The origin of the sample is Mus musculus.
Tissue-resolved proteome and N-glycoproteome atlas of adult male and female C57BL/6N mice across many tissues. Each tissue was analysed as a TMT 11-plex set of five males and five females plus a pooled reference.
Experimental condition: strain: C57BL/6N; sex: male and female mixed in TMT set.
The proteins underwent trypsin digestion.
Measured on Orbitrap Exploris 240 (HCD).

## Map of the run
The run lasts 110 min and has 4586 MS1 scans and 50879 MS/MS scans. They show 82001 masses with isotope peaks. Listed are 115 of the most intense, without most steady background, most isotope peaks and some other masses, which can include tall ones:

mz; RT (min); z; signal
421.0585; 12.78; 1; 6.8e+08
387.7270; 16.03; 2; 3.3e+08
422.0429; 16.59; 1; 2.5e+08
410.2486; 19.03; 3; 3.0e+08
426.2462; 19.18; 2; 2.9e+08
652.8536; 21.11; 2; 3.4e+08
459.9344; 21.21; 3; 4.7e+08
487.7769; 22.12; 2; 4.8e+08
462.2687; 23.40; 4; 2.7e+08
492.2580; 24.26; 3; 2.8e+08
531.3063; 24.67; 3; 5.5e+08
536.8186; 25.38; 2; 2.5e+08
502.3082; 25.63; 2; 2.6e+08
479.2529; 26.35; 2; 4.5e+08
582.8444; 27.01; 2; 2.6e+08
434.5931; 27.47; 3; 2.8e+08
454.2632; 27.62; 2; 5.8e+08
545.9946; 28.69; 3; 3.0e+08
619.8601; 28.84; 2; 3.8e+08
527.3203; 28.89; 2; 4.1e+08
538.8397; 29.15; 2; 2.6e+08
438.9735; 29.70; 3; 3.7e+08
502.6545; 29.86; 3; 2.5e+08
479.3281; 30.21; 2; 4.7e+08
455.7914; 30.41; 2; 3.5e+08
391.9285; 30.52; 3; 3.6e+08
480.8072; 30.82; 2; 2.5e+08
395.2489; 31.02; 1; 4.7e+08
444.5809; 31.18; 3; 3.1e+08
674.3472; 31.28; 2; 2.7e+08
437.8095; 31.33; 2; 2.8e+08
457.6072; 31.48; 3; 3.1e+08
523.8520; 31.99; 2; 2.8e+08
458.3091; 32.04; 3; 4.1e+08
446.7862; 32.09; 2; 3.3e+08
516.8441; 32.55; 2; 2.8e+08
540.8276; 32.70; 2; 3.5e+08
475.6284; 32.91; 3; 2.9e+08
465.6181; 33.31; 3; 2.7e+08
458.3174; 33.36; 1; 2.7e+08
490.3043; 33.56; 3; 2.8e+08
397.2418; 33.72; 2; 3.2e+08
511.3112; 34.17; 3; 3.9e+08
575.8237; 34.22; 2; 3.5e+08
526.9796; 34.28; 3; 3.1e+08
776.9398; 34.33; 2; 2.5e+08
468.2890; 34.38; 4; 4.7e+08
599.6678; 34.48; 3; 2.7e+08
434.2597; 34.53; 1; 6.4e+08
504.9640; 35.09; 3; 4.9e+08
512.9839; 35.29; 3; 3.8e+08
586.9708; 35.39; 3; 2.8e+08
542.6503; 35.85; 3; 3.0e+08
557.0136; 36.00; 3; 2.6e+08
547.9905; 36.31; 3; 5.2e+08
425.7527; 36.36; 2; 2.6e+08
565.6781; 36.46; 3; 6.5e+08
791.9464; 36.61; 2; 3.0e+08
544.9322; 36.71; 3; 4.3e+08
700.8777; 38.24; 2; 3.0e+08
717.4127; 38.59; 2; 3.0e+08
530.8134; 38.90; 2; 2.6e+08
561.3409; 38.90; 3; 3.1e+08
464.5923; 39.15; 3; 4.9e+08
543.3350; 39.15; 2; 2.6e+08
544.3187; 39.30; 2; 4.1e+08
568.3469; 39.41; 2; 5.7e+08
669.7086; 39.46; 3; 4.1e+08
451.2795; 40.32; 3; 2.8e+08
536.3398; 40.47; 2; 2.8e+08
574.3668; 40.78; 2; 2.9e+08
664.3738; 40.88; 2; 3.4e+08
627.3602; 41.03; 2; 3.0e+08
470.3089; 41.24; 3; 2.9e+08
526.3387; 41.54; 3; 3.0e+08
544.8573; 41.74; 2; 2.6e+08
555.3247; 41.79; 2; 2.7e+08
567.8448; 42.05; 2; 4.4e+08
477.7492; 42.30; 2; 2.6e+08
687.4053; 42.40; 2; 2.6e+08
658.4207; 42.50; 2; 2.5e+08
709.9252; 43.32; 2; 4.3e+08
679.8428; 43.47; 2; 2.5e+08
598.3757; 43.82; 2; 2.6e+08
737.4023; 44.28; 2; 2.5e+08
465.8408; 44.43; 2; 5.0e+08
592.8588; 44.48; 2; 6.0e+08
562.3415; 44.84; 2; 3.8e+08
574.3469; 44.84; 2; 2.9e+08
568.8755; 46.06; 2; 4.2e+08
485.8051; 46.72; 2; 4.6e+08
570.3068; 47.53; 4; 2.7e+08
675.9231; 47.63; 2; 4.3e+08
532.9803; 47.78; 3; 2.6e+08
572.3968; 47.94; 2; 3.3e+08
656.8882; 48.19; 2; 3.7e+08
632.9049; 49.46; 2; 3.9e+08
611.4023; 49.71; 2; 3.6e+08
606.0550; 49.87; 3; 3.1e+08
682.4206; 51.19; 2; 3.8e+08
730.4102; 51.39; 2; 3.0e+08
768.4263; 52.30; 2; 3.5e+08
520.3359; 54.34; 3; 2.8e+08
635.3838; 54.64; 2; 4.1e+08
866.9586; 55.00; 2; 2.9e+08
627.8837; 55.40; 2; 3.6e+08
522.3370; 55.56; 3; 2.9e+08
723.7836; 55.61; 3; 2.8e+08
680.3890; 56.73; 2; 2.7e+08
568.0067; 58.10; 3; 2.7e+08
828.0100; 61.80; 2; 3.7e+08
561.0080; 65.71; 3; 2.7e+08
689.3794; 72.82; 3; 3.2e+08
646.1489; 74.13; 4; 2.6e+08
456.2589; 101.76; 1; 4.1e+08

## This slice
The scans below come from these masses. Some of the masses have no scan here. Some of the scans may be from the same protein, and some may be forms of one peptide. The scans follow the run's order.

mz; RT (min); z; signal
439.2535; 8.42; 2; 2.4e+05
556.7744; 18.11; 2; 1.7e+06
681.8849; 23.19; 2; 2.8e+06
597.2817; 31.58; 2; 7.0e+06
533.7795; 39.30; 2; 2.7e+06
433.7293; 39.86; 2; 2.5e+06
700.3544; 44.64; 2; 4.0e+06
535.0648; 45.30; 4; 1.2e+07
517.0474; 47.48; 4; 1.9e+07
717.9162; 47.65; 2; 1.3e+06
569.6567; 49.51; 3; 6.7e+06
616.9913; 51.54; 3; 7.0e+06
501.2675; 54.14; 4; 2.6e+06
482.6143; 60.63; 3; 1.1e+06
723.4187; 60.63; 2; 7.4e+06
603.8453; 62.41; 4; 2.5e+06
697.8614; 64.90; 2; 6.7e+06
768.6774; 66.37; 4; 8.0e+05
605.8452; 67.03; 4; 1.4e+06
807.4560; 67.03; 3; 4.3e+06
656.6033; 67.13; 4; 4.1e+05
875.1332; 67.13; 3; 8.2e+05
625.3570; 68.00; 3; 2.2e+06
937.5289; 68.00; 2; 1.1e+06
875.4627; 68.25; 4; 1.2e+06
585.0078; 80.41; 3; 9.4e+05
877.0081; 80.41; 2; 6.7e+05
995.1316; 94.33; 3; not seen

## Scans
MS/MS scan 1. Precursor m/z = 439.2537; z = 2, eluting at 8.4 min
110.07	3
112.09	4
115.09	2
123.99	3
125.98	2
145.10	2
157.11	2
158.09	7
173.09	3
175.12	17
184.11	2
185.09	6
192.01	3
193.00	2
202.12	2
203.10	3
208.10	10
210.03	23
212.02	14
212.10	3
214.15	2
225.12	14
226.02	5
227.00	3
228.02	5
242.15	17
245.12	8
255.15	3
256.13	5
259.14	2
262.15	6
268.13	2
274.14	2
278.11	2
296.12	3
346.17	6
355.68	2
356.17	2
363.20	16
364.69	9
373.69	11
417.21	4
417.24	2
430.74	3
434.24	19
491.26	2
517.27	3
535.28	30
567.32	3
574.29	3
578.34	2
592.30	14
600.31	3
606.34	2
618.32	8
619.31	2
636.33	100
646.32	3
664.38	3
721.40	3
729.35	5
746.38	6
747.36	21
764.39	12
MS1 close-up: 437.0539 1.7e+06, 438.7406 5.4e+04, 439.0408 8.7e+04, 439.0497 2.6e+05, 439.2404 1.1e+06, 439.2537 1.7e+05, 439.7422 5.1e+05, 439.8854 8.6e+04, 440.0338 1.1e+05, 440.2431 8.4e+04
Possible sequences:
  RGPPPTPR (highly likely, 85%)
  other (less likely, 15%)
Source protein: Asialoglycoprotein receptor 1 (Asgr1, P34927)
Matched peaks: {"y1": 175.12, "y5": 567.32, "y6": 664.38, "y7": 721.40, "b6": 606.34, "y1-H2O": 157.11, "y1-NH3": 158.09, "y2-NH3": 255.15, "a6": 578.34, "precursor-NH3²⁺": 430.74, "Imm-R-NH3": 112.09}

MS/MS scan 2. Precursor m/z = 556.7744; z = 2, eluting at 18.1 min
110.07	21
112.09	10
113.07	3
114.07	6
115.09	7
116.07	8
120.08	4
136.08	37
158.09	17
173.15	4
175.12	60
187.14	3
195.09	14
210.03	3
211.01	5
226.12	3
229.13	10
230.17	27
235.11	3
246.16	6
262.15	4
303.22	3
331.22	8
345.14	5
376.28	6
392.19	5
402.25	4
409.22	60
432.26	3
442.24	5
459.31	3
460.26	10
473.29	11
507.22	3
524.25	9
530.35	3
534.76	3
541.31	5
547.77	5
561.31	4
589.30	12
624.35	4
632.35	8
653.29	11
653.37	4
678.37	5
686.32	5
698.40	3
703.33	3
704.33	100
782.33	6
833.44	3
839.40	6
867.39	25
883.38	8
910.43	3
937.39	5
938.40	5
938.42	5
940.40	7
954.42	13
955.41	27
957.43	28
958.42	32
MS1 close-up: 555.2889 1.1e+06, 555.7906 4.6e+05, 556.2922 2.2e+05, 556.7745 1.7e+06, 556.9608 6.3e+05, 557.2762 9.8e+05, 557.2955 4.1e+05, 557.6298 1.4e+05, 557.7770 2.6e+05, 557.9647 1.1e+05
Possible sequences:
  (tmt)-TEEDYAR (almost certain, 99%)
Source protein: Protein CREG1 (Creg1, O88668)
Matched peaks: {"y1": 175.12, "y2": 246.16, "y3": 409.22, "y4": 524.25, "y5": 653.29, "y6": 782.33, "b1": 331.22, "b2": 460.26, "b3": 589.30, "b4": 704.33, "b5": 867.39, "b6": 938.42, "y1-NH3": 158.09, "y2-NH3": 229.13, "y3-NH3": 392.19, "y4-NH3": 507.22, "b4-H2O": 686.32, "a1": 303.22, "a2": 432.26, "a3": 561.31, "a5": 839.40, "a6": 910.43, "precursor-H2O²⁺": 547.77, "int YA": 235.11, "Imm-R-NH3": 112.09, "Imm-Y": 136.08, "intact tag": 230.17}

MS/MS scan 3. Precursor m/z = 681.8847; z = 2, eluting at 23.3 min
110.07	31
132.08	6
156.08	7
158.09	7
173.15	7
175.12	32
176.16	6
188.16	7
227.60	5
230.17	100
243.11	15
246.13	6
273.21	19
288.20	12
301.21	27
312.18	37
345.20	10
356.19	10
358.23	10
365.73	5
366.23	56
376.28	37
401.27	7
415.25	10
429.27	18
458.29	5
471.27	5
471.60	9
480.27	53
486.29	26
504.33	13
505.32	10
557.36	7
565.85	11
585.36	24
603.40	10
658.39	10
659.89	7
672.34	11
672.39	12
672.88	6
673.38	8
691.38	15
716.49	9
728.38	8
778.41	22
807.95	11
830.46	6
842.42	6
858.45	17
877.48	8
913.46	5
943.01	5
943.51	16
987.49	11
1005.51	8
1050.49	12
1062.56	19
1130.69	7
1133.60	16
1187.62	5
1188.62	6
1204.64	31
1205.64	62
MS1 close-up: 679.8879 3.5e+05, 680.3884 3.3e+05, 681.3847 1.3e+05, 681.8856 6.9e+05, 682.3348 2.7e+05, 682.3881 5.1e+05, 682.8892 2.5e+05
Possible sequences:
  (tmt)-AGGAVSGEEK(tmt) (almost certain, 99%)
Source protein: Acylamino-acid-releasing enzyme (Apeh, Q8R146)
Matched peaks: {"y1": 376.28, "y2": 505.32, "y4": 691.38, "y5": 778.41, "y6": 877.48, "y9": 1062.56, "b1": 301.21, "b2": 358.23, "b3": 415.25, "b4": 486.29, "b5": 585.36, "b6": 672.39, "b8": 858.45, "b9": 987.49, "a1": 273.21, "a4": 458.29, "a5": 557.36, "a8": 830.46, "precursor-H2O²⁺": 672.88, "precursor-NH3²⁺": 673.38, "intact tag": 230.17}

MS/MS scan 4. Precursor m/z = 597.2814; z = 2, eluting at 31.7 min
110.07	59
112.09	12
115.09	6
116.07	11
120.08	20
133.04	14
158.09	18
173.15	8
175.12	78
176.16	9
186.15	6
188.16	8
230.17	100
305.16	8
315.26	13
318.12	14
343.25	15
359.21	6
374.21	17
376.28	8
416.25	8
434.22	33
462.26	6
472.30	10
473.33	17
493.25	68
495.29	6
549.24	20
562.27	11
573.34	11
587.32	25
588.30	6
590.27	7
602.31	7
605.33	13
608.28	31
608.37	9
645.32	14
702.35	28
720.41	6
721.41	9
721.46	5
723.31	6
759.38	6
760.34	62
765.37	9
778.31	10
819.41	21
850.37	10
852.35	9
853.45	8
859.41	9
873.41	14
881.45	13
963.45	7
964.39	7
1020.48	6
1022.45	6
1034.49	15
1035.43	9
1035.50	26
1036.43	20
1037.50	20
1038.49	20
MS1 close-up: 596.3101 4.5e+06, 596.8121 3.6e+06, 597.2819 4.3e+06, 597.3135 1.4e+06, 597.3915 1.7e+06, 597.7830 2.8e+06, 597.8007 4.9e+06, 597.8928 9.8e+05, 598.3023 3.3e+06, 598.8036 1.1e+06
Possible sequences:
  (tmt)-WNDDVC(cam)R (almost certain, 99%)
Source protein: Asialoglycoprotein receptor 1 (Asgr1, P34927)
Matched peaks: {"y1": 175.12, "y3": 434.22, "y4": 549.24, "y6": 778.31, "b1": 416.25, "b3": 645.32, "b4": 760.34, "b5": 859.41, "y1-NH3": 158.09, "y2-NH3": 318.12, "Imm-R-NH3": 112.09, "Imm-C(cam)": 133.04, "intact tag": 230.17}

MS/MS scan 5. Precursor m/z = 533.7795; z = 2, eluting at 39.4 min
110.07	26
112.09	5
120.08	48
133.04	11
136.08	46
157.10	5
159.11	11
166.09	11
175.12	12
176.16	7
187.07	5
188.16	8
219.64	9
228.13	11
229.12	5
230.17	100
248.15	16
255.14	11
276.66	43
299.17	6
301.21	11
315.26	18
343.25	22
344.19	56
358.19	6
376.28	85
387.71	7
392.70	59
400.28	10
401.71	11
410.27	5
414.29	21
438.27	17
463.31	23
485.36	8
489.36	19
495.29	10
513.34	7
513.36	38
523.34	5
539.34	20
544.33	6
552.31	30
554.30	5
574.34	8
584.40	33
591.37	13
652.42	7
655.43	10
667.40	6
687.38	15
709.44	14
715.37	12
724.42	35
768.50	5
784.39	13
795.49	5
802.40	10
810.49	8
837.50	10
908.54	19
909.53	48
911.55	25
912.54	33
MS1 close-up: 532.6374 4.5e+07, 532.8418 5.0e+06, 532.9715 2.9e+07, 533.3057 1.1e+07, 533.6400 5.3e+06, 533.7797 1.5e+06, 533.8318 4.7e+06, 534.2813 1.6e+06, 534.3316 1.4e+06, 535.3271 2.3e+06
Possible sequences: unidentified

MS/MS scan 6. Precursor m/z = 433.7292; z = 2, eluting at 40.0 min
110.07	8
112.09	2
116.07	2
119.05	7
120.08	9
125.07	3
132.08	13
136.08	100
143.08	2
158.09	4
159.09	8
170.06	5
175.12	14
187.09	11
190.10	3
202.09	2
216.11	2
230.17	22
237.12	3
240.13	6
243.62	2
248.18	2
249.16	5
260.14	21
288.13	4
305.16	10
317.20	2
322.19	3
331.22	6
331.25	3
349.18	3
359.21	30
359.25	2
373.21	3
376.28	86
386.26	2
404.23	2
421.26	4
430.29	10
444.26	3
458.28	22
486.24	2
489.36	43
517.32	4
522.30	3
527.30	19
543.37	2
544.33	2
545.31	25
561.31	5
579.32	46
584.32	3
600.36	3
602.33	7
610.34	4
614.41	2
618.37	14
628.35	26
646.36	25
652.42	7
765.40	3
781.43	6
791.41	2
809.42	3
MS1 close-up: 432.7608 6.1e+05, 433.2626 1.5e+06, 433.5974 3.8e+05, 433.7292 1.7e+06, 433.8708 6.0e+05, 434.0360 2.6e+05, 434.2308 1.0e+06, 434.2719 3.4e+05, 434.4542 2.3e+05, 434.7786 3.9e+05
Possible sequences: unknown

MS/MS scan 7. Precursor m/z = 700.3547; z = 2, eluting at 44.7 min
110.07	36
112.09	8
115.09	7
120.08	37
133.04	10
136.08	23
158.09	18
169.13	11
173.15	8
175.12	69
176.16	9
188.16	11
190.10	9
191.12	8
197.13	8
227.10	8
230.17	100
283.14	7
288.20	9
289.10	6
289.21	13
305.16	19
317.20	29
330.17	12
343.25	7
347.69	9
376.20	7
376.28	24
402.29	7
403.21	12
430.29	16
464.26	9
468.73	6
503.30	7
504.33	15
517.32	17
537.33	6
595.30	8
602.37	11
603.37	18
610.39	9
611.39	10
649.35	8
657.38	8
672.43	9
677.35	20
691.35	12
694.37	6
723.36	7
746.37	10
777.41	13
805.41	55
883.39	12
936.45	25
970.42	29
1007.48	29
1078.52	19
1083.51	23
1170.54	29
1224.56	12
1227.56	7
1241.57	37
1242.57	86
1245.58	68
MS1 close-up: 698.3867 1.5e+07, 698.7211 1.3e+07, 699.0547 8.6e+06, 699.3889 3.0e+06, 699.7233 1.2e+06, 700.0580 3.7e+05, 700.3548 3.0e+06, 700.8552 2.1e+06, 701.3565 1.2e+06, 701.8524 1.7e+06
Possible sequences:
  (tmt)-SLSC(cam)QMAAFR (almost certain, 99%)
Source protein: Asialoglycoprotein receptor 1 (Asgr1, P34927)
Matched peaks: {"y1": 175.12, "y4": 464.26, "y5": 595.30, "y6": 723.36, "y7": 883.39, "y8": 970.42, "y9": 1083.51, "b1": 317.20, "b2": 430.29, "b3": 517.32, "b4": 677.35, "b5": 805.41, "b6": 936.45, "b7": 1007.48, "b8": 1078.52, "y1-NH3": 158.09, "y2-NH3": 305.16, "y3-NH3": 376.20, "a1": 289.21, "a2": 402.29, "a4": 649.35, "a5": 777.41, "precursor-H2O²⁺": 691.35, "int C(cam)Q": 289.10, "Imm-R-NH3": 112.09, "Imm-F": 120.08, "Imm-C(cam)": 133.04, "intact tag": 230.17}

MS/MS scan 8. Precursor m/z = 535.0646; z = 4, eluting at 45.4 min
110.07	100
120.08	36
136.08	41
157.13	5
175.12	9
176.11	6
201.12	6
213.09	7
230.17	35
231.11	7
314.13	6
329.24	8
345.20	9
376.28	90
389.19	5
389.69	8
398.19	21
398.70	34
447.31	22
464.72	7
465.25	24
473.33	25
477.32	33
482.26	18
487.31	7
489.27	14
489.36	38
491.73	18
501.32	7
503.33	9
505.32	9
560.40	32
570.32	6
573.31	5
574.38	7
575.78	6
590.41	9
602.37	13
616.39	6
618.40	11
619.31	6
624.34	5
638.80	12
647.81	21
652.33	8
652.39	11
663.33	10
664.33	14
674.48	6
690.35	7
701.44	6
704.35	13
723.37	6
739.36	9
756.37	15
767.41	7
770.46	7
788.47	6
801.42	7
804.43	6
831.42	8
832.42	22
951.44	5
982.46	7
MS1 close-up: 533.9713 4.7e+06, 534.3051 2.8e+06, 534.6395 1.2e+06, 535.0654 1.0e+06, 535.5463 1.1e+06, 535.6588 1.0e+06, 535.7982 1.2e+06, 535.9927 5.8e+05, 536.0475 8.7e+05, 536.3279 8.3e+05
Possible sequences:
  (tmt)-AELRDDPIISTHLAK(tmt) (highly likely, 90%)
Source protein: 26S proteasome non-ATPase regulatory subunit 11 (Psmd11, Q8BG32)
Matched peaks: {"y1": 376.28, "y2": 447.31, "y3": 560.40, "b6²⁺": 465.25, "b8²⁺": 570.32, "Imm-H": 110.07, "intact tag": 230.17}

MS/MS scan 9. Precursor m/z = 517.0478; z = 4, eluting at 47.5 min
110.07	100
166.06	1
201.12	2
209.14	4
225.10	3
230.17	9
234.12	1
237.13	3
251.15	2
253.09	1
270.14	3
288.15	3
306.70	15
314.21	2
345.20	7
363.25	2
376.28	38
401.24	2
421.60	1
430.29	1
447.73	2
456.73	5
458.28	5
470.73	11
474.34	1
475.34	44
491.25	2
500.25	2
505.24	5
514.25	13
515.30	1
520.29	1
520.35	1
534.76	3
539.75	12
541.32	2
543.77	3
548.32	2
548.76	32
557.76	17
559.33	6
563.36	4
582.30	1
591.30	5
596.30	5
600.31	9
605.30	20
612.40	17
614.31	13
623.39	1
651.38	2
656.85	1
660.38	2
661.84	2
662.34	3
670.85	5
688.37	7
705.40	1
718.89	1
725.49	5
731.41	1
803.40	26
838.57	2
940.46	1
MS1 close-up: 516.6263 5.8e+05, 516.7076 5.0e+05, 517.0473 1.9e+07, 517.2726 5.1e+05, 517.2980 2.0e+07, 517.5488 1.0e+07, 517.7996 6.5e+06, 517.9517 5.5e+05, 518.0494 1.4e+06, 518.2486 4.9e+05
Possible sequences:
  (tmt)-DLTEDHSSLLLHVK(tmt) (almost certain, 99%)
Source protein: Asialoglycoprotein receptor 1 (Asgr1, P34927)
Matched peaks: {"y1": 376.28, "y2": 475.34, "y3": 612.40, "y3²⁺": 306.70, "y4": 725.49, "y4²⁺": 363.25, "y5": 838.57, "y8²⁺": 563.36, "y9³⁺": 421.60, "b1": 345.20, "b2": 458.28, "b3": 559.33, "b4": 688.37, "b5": 803.40, "b6": 940.46, "b6²⁺": 470.73, "b7²⁺": 514.25, "b8²⁺": 557.76, "b9²⁺": 614.31, "b10²⁺": 670.85, "b3-H2O": 541.32, "b7-H2O²⁺": 505.24, "b8-H2O²⁺": 548.76, "b9-H2O²⁺": 605.30, "b10-H2O²⁺": 661.84, "a2": 430.29, "a4": 660.38, "int SL": 201.12, "int HV-CO": 209.14, "int HS": 225.10, "int HV": 237.13, "int LH": 251.15, "int DH": 253.09, "int SSL-H2O": 270.14, "int SSL": 288.15, "int SLL": 314.21, "int SSLL": 401.24, "Imm-H": 110.07, "intact tag": 230.17, "b10-H2O²⁺+i": 662.34}

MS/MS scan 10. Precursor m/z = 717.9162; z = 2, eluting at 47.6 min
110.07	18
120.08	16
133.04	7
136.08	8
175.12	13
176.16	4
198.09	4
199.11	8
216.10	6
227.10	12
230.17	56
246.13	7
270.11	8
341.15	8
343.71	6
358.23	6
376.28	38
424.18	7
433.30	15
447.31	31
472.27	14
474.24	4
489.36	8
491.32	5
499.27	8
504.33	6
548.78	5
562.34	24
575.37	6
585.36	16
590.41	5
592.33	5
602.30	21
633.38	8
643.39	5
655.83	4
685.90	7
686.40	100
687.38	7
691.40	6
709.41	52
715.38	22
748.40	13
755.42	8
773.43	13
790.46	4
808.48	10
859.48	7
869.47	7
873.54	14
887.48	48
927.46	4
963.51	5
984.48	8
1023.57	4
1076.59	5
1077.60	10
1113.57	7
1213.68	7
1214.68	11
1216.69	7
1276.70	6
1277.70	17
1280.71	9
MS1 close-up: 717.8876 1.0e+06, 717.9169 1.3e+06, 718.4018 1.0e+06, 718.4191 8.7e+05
Possible sequences:
  (tmt)-QSFVQSGLLAR (highly likely, 90%)
Source protein: Tetratricopeptide repeat protein 36 (Ttc36, Q8VBW8)
Matched peaks: {"y1": 175.12, "y10": 1077.60, "b1": 358.23, "b3": 592.33, "b4": 691.40, "b7": 963.51, "b8": 1076.59, "precursor-NH3²⁺": 709.41, "Imm-F": 120.08, "intact tag": 230.17}

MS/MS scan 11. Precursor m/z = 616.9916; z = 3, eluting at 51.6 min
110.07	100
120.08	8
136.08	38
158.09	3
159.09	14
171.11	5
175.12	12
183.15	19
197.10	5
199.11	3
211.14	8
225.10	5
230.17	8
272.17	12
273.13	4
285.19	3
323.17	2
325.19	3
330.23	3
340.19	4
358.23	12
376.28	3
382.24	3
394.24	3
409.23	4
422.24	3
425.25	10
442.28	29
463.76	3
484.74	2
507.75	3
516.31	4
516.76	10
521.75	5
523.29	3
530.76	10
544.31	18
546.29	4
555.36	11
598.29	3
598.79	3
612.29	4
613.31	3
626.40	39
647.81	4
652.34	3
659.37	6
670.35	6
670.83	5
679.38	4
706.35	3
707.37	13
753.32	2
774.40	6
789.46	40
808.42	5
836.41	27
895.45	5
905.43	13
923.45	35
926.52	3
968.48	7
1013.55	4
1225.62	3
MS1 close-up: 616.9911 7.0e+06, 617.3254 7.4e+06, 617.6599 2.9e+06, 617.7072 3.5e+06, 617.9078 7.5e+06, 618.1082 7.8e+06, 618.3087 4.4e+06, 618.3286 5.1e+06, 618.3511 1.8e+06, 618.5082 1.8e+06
Possible sequences:
  (tmt)-QWYESHYALPLGR (almost certain, 99%)
Source protein: Small ribosomal subunit protein eS8 (Rps8, P62242)
Matched peaks: {"y1": 175.12, "y4": 442.28, "y5": 555.36, "y6": 626.40, "y7": 789.46, "y8": 926.52, "y8²⁺": 463.76, "y9": 1013.55, "b1": 358.23, "b2": 544.31, "b3": 707.37, "b4": 836.41, "b5": 923.45, "b6²⁺": 530.76, "b7²⁺": 612.29, "b8²⁺": 647.81, "y1-NH3": 158.09, "y4-NH3": 425.25, "b5-H2O": 905.43, "b6-H2O²⁺": 521.75, "a1": 330.23, "a2": 516.31, "a3": 679.38, "a4": 808.42, "a5": 895.45, "int LG": 171.11, "int LP-CO": 183.15, "int SH-CO": 197.10, "int LP": 211.14, "int SH": 225.10, "Imm-H": 110.07, "Imm-Y": 136.08, "Imm-W": 159.09, "intact tag": 230.17}

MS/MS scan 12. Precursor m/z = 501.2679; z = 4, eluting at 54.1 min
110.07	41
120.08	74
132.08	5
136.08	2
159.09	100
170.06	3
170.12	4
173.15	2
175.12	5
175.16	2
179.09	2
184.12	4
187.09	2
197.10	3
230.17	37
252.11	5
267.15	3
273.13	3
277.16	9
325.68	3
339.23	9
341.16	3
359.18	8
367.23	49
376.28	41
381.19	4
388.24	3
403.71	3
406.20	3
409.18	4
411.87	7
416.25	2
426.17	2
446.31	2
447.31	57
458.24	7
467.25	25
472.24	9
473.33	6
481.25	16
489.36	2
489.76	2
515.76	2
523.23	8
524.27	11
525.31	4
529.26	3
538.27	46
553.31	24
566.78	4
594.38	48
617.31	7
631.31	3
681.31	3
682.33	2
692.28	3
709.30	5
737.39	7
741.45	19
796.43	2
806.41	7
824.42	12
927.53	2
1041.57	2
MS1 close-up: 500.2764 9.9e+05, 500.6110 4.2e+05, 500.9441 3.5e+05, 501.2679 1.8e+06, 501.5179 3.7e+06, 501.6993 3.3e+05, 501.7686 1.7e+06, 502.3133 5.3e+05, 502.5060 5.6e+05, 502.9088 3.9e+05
Possible sequences:
  (tmt)-HWPSSHNWFFAK(tmt) (almost certain, 99%)
Source protein: Protein CREG1 (Creg1, O88668)
Matched peaks: {"y1": 376.28, "y2": 447.31, "y3": 594.38, "y4": 741.45, "y5": 927.53, "y6": 1041.57, "b1": 367.23, "b1²⁺": 184.12, "b2": 553.31, "b2²⁺": 277.16, "b3²⁺": 325.68, "b4": 737.39, "b5": 824.42, "b6²⁺": 481.25, "b7²⁺": 538.27, "b7³⁺": 359.18, "b8²⁺": 631.31, "b5-H2O": 806.41, "b5-H2O²⁺": 403.71, "b6-H2O²⁺": 472.24, "b7-H2O²⁺": 529.26, "a1": 339.23, "a2": 525.31, "a5": 796.43, "int HN": 252.11, "int PSSH": 409.18, "int SSHN": 426.17, "int PSSHN": 523.23, "int PSSHNW": 709.30, "Imm-H": 110.07, "Imm-F": 120.08, "Imm-W": 159.09, "intact tag": 230.17}

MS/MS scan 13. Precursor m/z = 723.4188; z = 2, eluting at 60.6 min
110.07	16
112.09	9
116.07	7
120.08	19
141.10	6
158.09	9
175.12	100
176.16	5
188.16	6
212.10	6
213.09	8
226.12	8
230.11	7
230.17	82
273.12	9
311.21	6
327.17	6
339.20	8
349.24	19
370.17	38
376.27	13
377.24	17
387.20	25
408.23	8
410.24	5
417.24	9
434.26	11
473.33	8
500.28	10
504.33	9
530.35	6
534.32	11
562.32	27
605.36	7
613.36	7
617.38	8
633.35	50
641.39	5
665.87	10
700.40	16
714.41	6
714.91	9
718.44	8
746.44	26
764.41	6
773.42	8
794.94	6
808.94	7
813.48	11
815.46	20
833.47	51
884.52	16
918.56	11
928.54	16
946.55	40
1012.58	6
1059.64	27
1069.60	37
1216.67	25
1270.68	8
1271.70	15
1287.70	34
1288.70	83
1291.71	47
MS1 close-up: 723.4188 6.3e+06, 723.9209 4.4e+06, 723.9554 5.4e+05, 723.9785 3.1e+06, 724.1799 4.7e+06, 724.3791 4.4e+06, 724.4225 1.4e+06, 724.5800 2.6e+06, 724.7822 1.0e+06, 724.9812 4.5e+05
Possible sequences:
  (tmt)-FGQAISLLPDR (almost certain, 99%)
Source protein: Tetratricopeptide repeat protein 36 (Ttc36, Q8VBW8)
Matched peaks: {"y1": 175.12, "y3": 387.20, "y4": 500.28, "y5": 613.36, "y6": 700.40, "y7": 813.48, "y8": 884.52, "y9": 1012.58, "y10": 1069.60, "b1": 377.24, "b2": 434.26, "b3": 562.32, "b4": 633.35, "b5": 746.44, "b6": 833.47, "b7": 946.55, "b8": 1059.64, "y1-NH3": 158.09, "y2-NH3": 273.12, "y3-NH3": 370.17, "b6-H2O": 815.46, "b7-H2O": 928.54, "a1": 349.24, "a3": 534.32, "a4": 605.36, "a5": 718.44, "a7": 918.56, "precursor-H2O²⁺": 714.41, "precursor-NH3²⁺": 714.91, "int PD": 213.09, "Imm-R-NH3": 112.09, "Imm-F": 120.08, "intact tag": 230.17}

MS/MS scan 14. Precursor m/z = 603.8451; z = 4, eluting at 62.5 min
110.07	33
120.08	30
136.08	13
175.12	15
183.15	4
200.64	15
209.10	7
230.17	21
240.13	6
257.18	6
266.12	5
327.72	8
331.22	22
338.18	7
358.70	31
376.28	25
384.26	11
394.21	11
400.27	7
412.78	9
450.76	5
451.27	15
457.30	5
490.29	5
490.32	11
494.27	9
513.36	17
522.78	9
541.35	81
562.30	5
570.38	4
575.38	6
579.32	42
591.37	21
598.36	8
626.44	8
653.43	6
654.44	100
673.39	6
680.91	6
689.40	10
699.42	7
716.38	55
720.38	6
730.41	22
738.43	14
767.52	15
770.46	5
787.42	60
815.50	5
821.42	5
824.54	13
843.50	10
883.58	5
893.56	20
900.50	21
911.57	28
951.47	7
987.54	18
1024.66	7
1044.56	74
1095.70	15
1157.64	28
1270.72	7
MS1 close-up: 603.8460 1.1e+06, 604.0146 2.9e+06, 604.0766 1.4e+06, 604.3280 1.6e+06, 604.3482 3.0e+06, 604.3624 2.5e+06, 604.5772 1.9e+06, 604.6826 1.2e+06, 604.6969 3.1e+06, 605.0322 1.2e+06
Possible sequences: none found
Some peaks fit a peptide that may have been co-isolated: (tmt)-TPILLGSLAHQIYR/3 at m/z 604.36, with y1 175.12, y2 338.18, y3 451.27, b3 541.35, y4 579.32, b4 654.44, y5 716.38, b5 767.52, y6 787.42, b6 824.54, y7 900.50, b7 911.57, y8 987.54, b8 1024.66, y9 1044.56, b9 1095.70, y10 1157.64, y11 1270.72

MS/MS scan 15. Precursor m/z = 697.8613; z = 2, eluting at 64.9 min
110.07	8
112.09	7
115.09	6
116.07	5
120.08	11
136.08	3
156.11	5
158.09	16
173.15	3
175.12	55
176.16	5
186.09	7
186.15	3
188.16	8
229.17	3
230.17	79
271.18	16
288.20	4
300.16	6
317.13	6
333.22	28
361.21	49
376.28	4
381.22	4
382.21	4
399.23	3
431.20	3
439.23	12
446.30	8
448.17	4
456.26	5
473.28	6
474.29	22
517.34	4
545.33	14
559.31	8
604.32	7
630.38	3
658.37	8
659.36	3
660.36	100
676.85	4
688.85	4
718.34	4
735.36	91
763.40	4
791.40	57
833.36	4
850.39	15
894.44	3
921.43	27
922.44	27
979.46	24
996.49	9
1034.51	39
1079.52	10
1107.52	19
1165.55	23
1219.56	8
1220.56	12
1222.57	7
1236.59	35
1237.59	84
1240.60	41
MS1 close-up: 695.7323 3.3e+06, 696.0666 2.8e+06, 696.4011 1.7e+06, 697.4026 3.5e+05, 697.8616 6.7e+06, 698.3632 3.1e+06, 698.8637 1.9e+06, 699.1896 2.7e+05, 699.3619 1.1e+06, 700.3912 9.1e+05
Possible sequences:
  (tmt)-MLADMMGQLR (almost certain, 99%)
Source protein: Tetratricopeptide repeat protein 36 (Ttc36, Q8VBW8)
Matched peaks: {"y1": 175.12, "y2": 288.20, "y4": 473.28, "y5": 604.32, "y6": 735.36, "y7": 850.39, "y8": 921.43, "y9": 1034.51, "b1": 361.21, "b2": 474.29, "b3": 545.33, "b4": 660.36, "b5": 791.40, "b6": 922.44, "b7": 979.46, "b8": 1107.52, "y1-NH3": 158.09, "y2-NH3": 271.18, "y3-NH3": 399.23, "y4-NH3": 456.26, "y6-NH3": 718.34, "y7-NH3": 833.36, "a1": 333.22, "a2": 446.30, "a3": 517.34, "a5": 763.40, "a6": 894.44, "a8": 1079.52, "precursor-H2O²⁺": 688.85, "int GQ": 186.09, "int LAD": 300.16, "int MGQ": 317.13, "int LADM": 431.20, "int MMGQ": 448.17, "Imm-R-NH3": 112.09, "intact tag": 230.17}

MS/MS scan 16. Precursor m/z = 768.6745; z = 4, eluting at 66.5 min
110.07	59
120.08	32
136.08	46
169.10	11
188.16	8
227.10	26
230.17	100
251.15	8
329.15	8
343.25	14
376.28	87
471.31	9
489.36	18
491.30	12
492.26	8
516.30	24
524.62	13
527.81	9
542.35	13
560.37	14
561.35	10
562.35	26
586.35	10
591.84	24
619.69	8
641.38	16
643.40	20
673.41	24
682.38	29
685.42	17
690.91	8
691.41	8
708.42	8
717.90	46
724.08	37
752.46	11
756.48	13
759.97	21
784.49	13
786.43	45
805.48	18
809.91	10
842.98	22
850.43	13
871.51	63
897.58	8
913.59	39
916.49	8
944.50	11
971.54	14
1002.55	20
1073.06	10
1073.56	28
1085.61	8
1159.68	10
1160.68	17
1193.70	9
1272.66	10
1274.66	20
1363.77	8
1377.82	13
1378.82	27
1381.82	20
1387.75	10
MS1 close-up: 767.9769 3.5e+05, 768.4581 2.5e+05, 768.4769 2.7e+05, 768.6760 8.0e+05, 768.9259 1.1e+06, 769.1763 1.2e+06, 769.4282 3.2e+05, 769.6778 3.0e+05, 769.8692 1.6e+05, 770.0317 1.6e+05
Possible sequences:
  (tmt)-LQATLDMQSGIIHAAEEK(tmt)DWK(tmt) (almost certain, 99%)
Source protein: 26S proteasome non-ATPase regulatory subunit 11 (Psmd11, Q8BG32)
Matched peaks: {"y1": 376.28, "y2": 562.35, "y7²⁺": 682.38, "y8²⁺": 717.90, "y9²⁺": 786.43, "y9³⁺": 524.62, "y10²⁺": 842.98, "y13²⁺": 971.54, "b1": 343.25, "b2": 471.31, "b3": 542.35, "b4": 643.40, "b5": 756.48, "b6": 871.51, "b7": 1002.55, "b10": 1274.66, "b11": 1387.75, "Imm-H": 110.07, "intact tag": 230.17}
Likely also present: (tmt)-WGLVC(cam)AGLADMARPAEK(tmt)/3 at m/z 768.42, with b3 586.35, y4 673.41, b4 685.42, b6 916.49, b10 1272.66

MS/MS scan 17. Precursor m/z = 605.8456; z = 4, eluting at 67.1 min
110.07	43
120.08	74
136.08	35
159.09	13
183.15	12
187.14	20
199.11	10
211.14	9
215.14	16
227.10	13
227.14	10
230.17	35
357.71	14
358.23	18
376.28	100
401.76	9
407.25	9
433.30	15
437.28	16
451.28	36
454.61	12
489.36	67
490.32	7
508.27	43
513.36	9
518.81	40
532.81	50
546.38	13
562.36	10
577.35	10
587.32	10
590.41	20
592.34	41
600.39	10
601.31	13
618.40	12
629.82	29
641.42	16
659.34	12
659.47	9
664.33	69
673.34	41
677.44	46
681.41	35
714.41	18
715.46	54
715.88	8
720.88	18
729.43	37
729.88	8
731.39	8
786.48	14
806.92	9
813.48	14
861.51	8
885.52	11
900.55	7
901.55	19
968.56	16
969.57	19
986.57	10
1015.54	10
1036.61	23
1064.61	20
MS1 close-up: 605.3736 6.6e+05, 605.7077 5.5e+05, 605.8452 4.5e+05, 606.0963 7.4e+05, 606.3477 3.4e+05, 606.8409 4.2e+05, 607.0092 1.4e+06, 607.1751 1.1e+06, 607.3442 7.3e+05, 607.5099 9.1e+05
Possible sequences:
  (tmt)-FVTHVSDWGSLATISTIK(tmt) (almost certain, 99%)
Source protein: Protein CREG1 (Creg1, O88668)
Matched peaks: {"y1": 376.28, "y2": 489.36, "y3": 590.41, "y4": 677.44, "b3": 577.35, "b4": 714.41, "b4²⁺": 357.71, "b5": 813.48, "b5²⁺": 407.25, "b7": 1015.54, "b7²⁺": 508.27, "b8²⁺": 601.31, "b9²⁺": 629.82, "b10²⁺": 673.34, "b11²⁺": 729.88, "y6-H2O²⁺": 437.28, "b10-H2O²⁺": 664.33, "b11-H2O²⁺": 720.88, "b13-H2O²⁺": 806.92, "int TI-CO": 187.14, "int TI": 215.14, "Imm-H": 110.07, "Imm-F": 120.08, "Imm-W": 159.09, "intact tag": 230.17}

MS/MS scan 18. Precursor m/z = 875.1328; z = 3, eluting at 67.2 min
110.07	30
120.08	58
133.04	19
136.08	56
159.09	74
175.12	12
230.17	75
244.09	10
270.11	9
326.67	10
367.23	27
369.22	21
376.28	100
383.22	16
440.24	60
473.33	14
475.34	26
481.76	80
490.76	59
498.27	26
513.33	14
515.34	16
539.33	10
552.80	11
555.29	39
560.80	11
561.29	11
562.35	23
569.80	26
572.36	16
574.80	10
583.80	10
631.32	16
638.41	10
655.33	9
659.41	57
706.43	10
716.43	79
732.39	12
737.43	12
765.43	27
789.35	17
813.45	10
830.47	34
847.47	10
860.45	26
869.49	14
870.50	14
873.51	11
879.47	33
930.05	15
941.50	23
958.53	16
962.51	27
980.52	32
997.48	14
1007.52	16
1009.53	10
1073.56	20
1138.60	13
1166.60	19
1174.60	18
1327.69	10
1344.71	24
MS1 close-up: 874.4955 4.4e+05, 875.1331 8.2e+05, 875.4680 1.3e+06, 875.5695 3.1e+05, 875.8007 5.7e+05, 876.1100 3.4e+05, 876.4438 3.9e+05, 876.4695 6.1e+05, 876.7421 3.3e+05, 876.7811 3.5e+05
Possible sequences:
  (tmt)-HMGPLNTWIGLTDQNGPWK(tmt) (almost certain, 99%)
Source protein: Asialoglycoprotein receptor 1 (Asgr1, P34927)
Matched peaks: {"y1": 376.28, "y2": 562.35, "y3": 659.41, "y4": 716.43, "y5": 830.47, "y6": 958.53, "y7": 1073.56, "y8": 1174.60, "y10": 1344.71, "b1": 367.23, "b2": 498.27, "b3": 555.29, "b4²⁺": 326.67, "b5": 765.43, "b5²⁺": 383.22, "b6": 879.47, "b6²⁺": 440.24, "b7": 980.52, "b7²⁺": 490.76, "b8": 1166.60, "b8²⁺": 583.80, "y5-NH3": 813.45, "y6-NH3": 941.50, "y10-NH3": 1327.69, "b7-H2O": 962.51, "b7-H2O²⁺": 481.76, "b8-H2O²⁺": 574.80, "a5": 737.43, "a8": 1138.60, "int DQ": 244.09, "Imm-H": 110.07, "Imm-W": 159.09, "intact tag": 230.17}

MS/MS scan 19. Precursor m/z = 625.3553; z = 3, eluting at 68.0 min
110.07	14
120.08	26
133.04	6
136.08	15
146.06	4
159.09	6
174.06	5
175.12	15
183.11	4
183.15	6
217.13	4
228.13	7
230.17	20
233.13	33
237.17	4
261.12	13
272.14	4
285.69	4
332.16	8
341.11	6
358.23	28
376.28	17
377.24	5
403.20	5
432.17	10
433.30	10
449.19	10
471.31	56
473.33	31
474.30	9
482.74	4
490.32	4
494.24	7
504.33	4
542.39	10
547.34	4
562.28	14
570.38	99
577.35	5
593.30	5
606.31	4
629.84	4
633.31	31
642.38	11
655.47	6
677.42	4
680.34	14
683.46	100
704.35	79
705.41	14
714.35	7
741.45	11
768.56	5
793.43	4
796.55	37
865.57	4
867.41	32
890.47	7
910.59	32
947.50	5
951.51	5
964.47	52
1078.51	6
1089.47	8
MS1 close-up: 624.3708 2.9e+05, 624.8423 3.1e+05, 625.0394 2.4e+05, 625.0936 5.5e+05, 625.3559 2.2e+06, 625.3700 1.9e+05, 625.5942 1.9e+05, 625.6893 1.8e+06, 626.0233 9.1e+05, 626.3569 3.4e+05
Possible sequences:
  (tmt)-QLVLLNPYAALC(cam)NR (almost certain, 99%)
Source protein: Tetratricopeptide repeat protein 36 (Ttc36, Q8VBW8)
Matched peaks: {"y1": 175.12, "y3": 449.19, "y4": 562.28, "y5": 633.31, "y6": 704.35, "y7": 867.41, "y8": 964.47, "y8²⁺": 482.74, "y9": 1078.51, "b1": 358.23, "b2": 471.31, "b3": 570.38, "b4": 683.46, "b5": 796.55, "b6": 910.59, "y2-NH3": 272.14, "y3-NH3": 432.17, "a3": 542.39, "a4": 655.47, "a5": 768.56, "int LN": 228.13, "int PY-CO": 233.13, "int PY": 261.12, "int PYA": 332.16, "int PYAA": 403.20, "Imm-C(cam)": 133.04, "Imm-Y": 136.08, "intact tag": 230.17}

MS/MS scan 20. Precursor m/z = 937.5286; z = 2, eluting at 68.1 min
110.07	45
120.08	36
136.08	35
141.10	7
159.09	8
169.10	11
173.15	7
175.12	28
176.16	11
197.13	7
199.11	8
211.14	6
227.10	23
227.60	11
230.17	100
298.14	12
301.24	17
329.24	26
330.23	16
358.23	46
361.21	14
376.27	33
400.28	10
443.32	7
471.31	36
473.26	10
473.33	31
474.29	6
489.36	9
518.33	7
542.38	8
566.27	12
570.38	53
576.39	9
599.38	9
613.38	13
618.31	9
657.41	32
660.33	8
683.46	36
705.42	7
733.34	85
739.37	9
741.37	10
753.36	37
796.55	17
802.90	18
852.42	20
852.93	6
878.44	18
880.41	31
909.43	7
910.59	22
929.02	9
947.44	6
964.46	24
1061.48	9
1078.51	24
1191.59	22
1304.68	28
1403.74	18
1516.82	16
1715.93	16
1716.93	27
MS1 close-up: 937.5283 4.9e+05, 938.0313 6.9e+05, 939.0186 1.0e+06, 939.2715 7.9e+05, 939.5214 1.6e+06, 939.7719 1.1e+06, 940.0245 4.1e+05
Same neutral mass as scan 19, in a different charge state and at about the same time. The peaks in common include scan 19's b2, b3, b4, b5, b6, y1, y8 and y9.
Possible sequences:
  (tmt)-QLVLLNPYAALC(cam)NR (almost certain, 99%)
Source protein: Tetratricopeptide repeat protein 36 (Ttc36, Q8VBW8)
Matched peaks: {"y1": 175.12, "y8": 964.46, "y9": 1078.51, "y10": 1191.59, "y11": 1304.68, "y12": 1403.74, "y13": 1516.82, "b1": 358.23, "b2": 471.31, "b3": 570.38, "b4": 683.46, "b5": 796.55, "b6": 910.59, "y8-NH3": 947.44, "y9-NH3": 1061.48, "a1": 330.23, "a2": 443.32, "a3": 542.38, "precursor-NH3²⁺": 929.02, "Imm-Y": 136.08, "intact tag": 230.17}

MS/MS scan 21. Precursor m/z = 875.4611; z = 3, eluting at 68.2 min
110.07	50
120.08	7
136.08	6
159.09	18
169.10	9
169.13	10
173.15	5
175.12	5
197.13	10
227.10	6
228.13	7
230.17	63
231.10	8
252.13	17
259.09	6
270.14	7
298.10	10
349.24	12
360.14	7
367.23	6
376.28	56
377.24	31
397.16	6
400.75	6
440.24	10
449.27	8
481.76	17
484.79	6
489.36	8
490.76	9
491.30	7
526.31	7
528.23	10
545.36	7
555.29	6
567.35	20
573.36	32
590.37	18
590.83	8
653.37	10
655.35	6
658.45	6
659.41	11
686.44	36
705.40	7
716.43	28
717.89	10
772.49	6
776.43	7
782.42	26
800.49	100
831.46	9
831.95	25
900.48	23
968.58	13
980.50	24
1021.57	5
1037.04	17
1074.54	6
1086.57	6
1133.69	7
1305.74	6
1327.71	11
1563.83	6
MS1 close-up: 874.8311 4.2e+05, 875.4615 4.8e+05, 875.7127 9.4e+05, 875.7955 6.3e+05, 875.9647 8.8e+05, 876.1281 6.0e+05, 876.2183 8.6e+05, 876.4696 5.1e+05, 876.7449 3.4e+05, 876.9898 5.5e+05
Against scan 18, the neutral mass is about 0.98 Da heavier. Shared peaks include that scan's b1, b3, b6²⁺, b7²⁺, y1, y3 and y4. Shifted by that mass: scan 18's y5 to 831.46, y7 to 1074.54.
Possible sequences:
  (tmt)-HMGPLNTWIGLTDQN(deam)GPWK(tmt) (almost certain, 99%)
Source protein: Asialoglycoprotein receptor 1 (Asgr1, P34927)
Matched peaks: {"y1": 376.28, "y3": 659.41, "y4": 716.43, "y5": 831.46, "y7": 1074.54, "b1": 367.23, "b3": 555.29, "b6²⁺": 440.24, "b7²⁺": 490.76, "b7-H2O²⁺": 481.76, "Imm-H": 110.07, "Imm-W": 159.09, "intact tag": 230.17}

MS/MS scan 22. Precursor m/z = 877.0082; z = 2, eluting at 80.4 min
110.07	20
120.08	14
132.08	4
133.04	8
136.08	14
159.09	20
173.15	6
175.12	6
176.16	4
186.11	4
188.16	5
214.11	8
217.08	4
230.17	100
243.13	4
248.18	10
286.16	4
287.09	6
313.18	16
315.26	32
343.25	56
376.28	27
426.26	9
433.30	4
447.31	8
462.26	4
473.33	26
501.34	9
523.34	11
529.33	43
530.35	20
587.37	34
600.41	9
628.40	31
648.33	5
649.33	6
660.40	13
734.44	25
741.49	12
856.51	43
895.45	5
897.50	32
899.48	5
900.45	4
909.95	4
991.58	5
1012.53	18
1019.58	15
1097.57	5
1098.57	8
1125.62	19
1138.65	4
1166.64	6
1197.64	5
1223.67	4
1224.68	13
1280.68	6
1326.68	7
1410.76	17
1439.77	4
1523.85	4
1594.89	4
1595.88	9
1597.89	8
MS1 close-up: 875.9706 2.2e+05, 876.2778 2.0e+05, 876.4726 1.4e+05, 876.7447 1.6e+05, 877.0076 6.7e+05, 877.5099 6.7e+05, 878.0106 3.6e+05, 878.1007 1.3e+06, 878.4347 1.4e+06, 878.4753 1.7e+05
Possible sequences:
  (tmt)-IWVLDYFGGPK(tmt) (almost certain, 99%)
Source protein: Protein CREG1 (Creg1, O88668)
Matched peaks: {"y1": 376.28, "y2": 473.33, "y3": 530.35, "y4": 587.37, "y5": 734.44, "y6": 897.50, "y7": 1012.53, "y8": 1125.62, "y9": 1224.68, "y10": 1410.76, "b1": 343.25, "b2": 529.33, "b3": 628.40, "b4": 741.49, "b5": 856.51, "b6": 1019.58, "b7": 1166.64, "b8": 1223.67, "b9": 1280.68, "a1": 315.26, "a2": 501.34, "a3": 600.41, "a6": 991.58, "a7": 1138.65, "int WV": 286.16, "Imm-F": 120.08, "Imm-Y": 136.08, "Imm-W": 159.09, "intact tag": 230.17}

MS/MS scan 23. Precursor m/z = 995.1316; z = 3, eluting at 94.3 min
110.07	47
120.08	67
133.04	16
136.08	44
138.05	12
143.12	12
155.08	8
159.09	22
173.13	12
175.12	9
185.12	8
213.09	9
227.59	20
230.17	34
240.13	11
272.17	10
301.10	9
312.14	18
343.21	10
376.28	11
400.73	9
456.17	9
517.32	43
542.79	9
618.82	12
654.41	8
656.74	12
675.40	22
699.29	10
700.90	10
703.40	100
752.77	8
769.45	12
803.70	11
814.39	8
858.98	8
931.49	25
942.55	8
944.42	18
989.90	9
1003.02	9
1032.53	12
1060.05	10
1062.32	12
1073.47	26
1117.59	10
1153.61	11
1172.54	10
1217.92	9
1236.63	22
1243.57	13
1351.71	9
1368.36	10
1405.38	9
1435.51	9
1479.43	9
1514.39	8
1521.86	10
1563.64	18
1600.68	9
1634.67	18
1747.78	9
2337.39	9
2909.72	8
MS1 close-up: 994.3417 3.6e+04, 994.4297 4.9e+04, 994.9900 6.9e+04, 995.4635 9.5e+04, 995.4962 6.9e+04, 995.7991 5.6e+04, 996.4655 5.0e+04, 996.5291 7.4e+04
Possible sequences:
  (tmt)-SSLWPMTFGLAC(cam)C(cam)AVEMMHMAAPR (almost certain, 99%)
Source protein: NADH dehydrogenase [ubiquinone] iron-sulfur protein 7, mitochondrial (Ndufs7, Q9DC70)
Matched peaks: {"y1": 175.12, "y2": 272.17, "y3": 343.21, "y8": 944.42, "y9": 1073.47, "y10": 1172.54, "y11": 1243.57, "y13": 1563.64, "y14": 1634.67, "b3": 517.32, "b4": 703.40, "b6": 931.49, "b7": 1032.53, "b9": 1236.63, "a4": 675.40, "int AAP": 240.13, "Imm-H": 110.07, "Imm-F": 120.08, "Imm-C(cam)": 133.04, "Imm-W": 159.09, "intact tag": 230.17}

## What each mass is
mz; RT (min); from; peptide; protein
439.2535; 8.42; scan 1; RGPPPTPR; Asgr1
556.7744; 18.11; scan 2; (tmt)-TEEDYAR; Creg1
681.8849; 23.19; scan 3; (tmt)-AGGAVSGEEK(tmt); Apeh
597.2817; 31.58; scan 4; (tmt)-WNDDVC(cam)R; Asgr1
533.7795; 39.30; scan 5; no label; -
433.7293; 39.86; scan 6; no label; -
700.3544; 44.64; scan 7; (tmt)-SLSC(cam)QMAAFR; Asgr1
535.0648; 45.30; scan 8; (tmt)-AELRDDPIISTHLAK(tmt); Psmd11
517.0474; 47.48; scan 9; (tmt)-DLTEDHSSLLLHVK(tmt); Asgr1
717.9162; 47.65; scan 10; (tmt)-QSFVQSGLLAR; Ttc36
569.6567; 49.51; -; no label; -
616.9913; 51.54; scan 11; (tmt)-QWYESHYALPLGR; Rps8
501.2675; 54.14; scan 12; (tmt)-HWPSSHNWFFAK(tmt); Creg1
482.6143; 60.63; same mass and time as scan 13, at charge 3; (tmt)-FGQAISLLPDR; Ttc36
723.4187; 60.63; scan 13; (tmt)-FGQAISLLPDR; Ttc36
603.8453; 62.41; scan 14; no label; -
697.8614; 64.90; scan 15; (tmt)-MLADMMGQLR; Ttc36
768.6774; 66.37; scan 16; (tmt)-LQATLDMQSGIIHAAEEK(tmt)DWK(tmt); Psmd11
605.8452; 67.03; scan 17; (tmt)-FVTHVSDWGSLATISTIK(tmt); Creg1
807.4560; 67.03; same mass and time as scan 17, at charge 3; (tmt)-FVTHVSDWGSLATISTIK(tmt); Creg1
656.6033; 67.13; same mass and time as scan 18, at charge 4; (tmt)-HMGPLNTWIGLTDQNGPWK(tmt); Asgr1
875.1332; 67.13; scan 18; (tmt)-HMGPLNTWIGLTDQNGPWK(tmt); Asgr1
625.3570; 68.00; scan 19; (tmt)-QLVLLNPYAALC(cam)NR; Ttc36
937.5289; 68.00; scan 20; (tmt)-QLVLLNPYAALC(cam)NR; Ttc36
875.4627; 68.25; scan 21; (tmt)-HMGPLNTWIGLTDQN(deam)GPWK(tmt); Asgr1
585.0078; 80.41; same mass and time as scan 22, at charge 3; (tmt)-IWVLDYFGGPK(tmt); Creg1
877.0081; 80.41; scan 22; (tmt)-IWVLDYFGGPK(tmt); Creg1
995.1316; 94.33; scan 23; (tmt)-SSLWPMTFGLAC(cam)C(cam)AVEMMHMAAPR; Ndufs7

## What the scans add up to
- Scans 1, 4, 7, 9, 18 and 21: 5 peptides of Asialoglycoprotein receptor 1 (Asgr1, P34927). These scans cover residues 22-29, 114-127, 135-144, 203-221 and 263-269 of its 284 residues.
- Scans 2, 12, 17 and 22: 4 peptides of Protein CREG1 (Creg1, O88668). These scans cover residues 61-78, 162-168, 180-191 and 197-207 of its 220 residues.
- Scans 8 and 16: 2 peptides of 26S proteasome non-ATPase regulatory subunit 11 (Psmd11, Q8BG32). These scans cover residues 206-226 and 311-325 of its 422 residues.
- Scans 10, 13, 15, 19 and 20: 4 peptides of Tetratricopeptide repeat protein 36 (Ttc36, Q8VBW8). These scans cover residues 71-81, 121-131 and 157-180 of its 186 residues.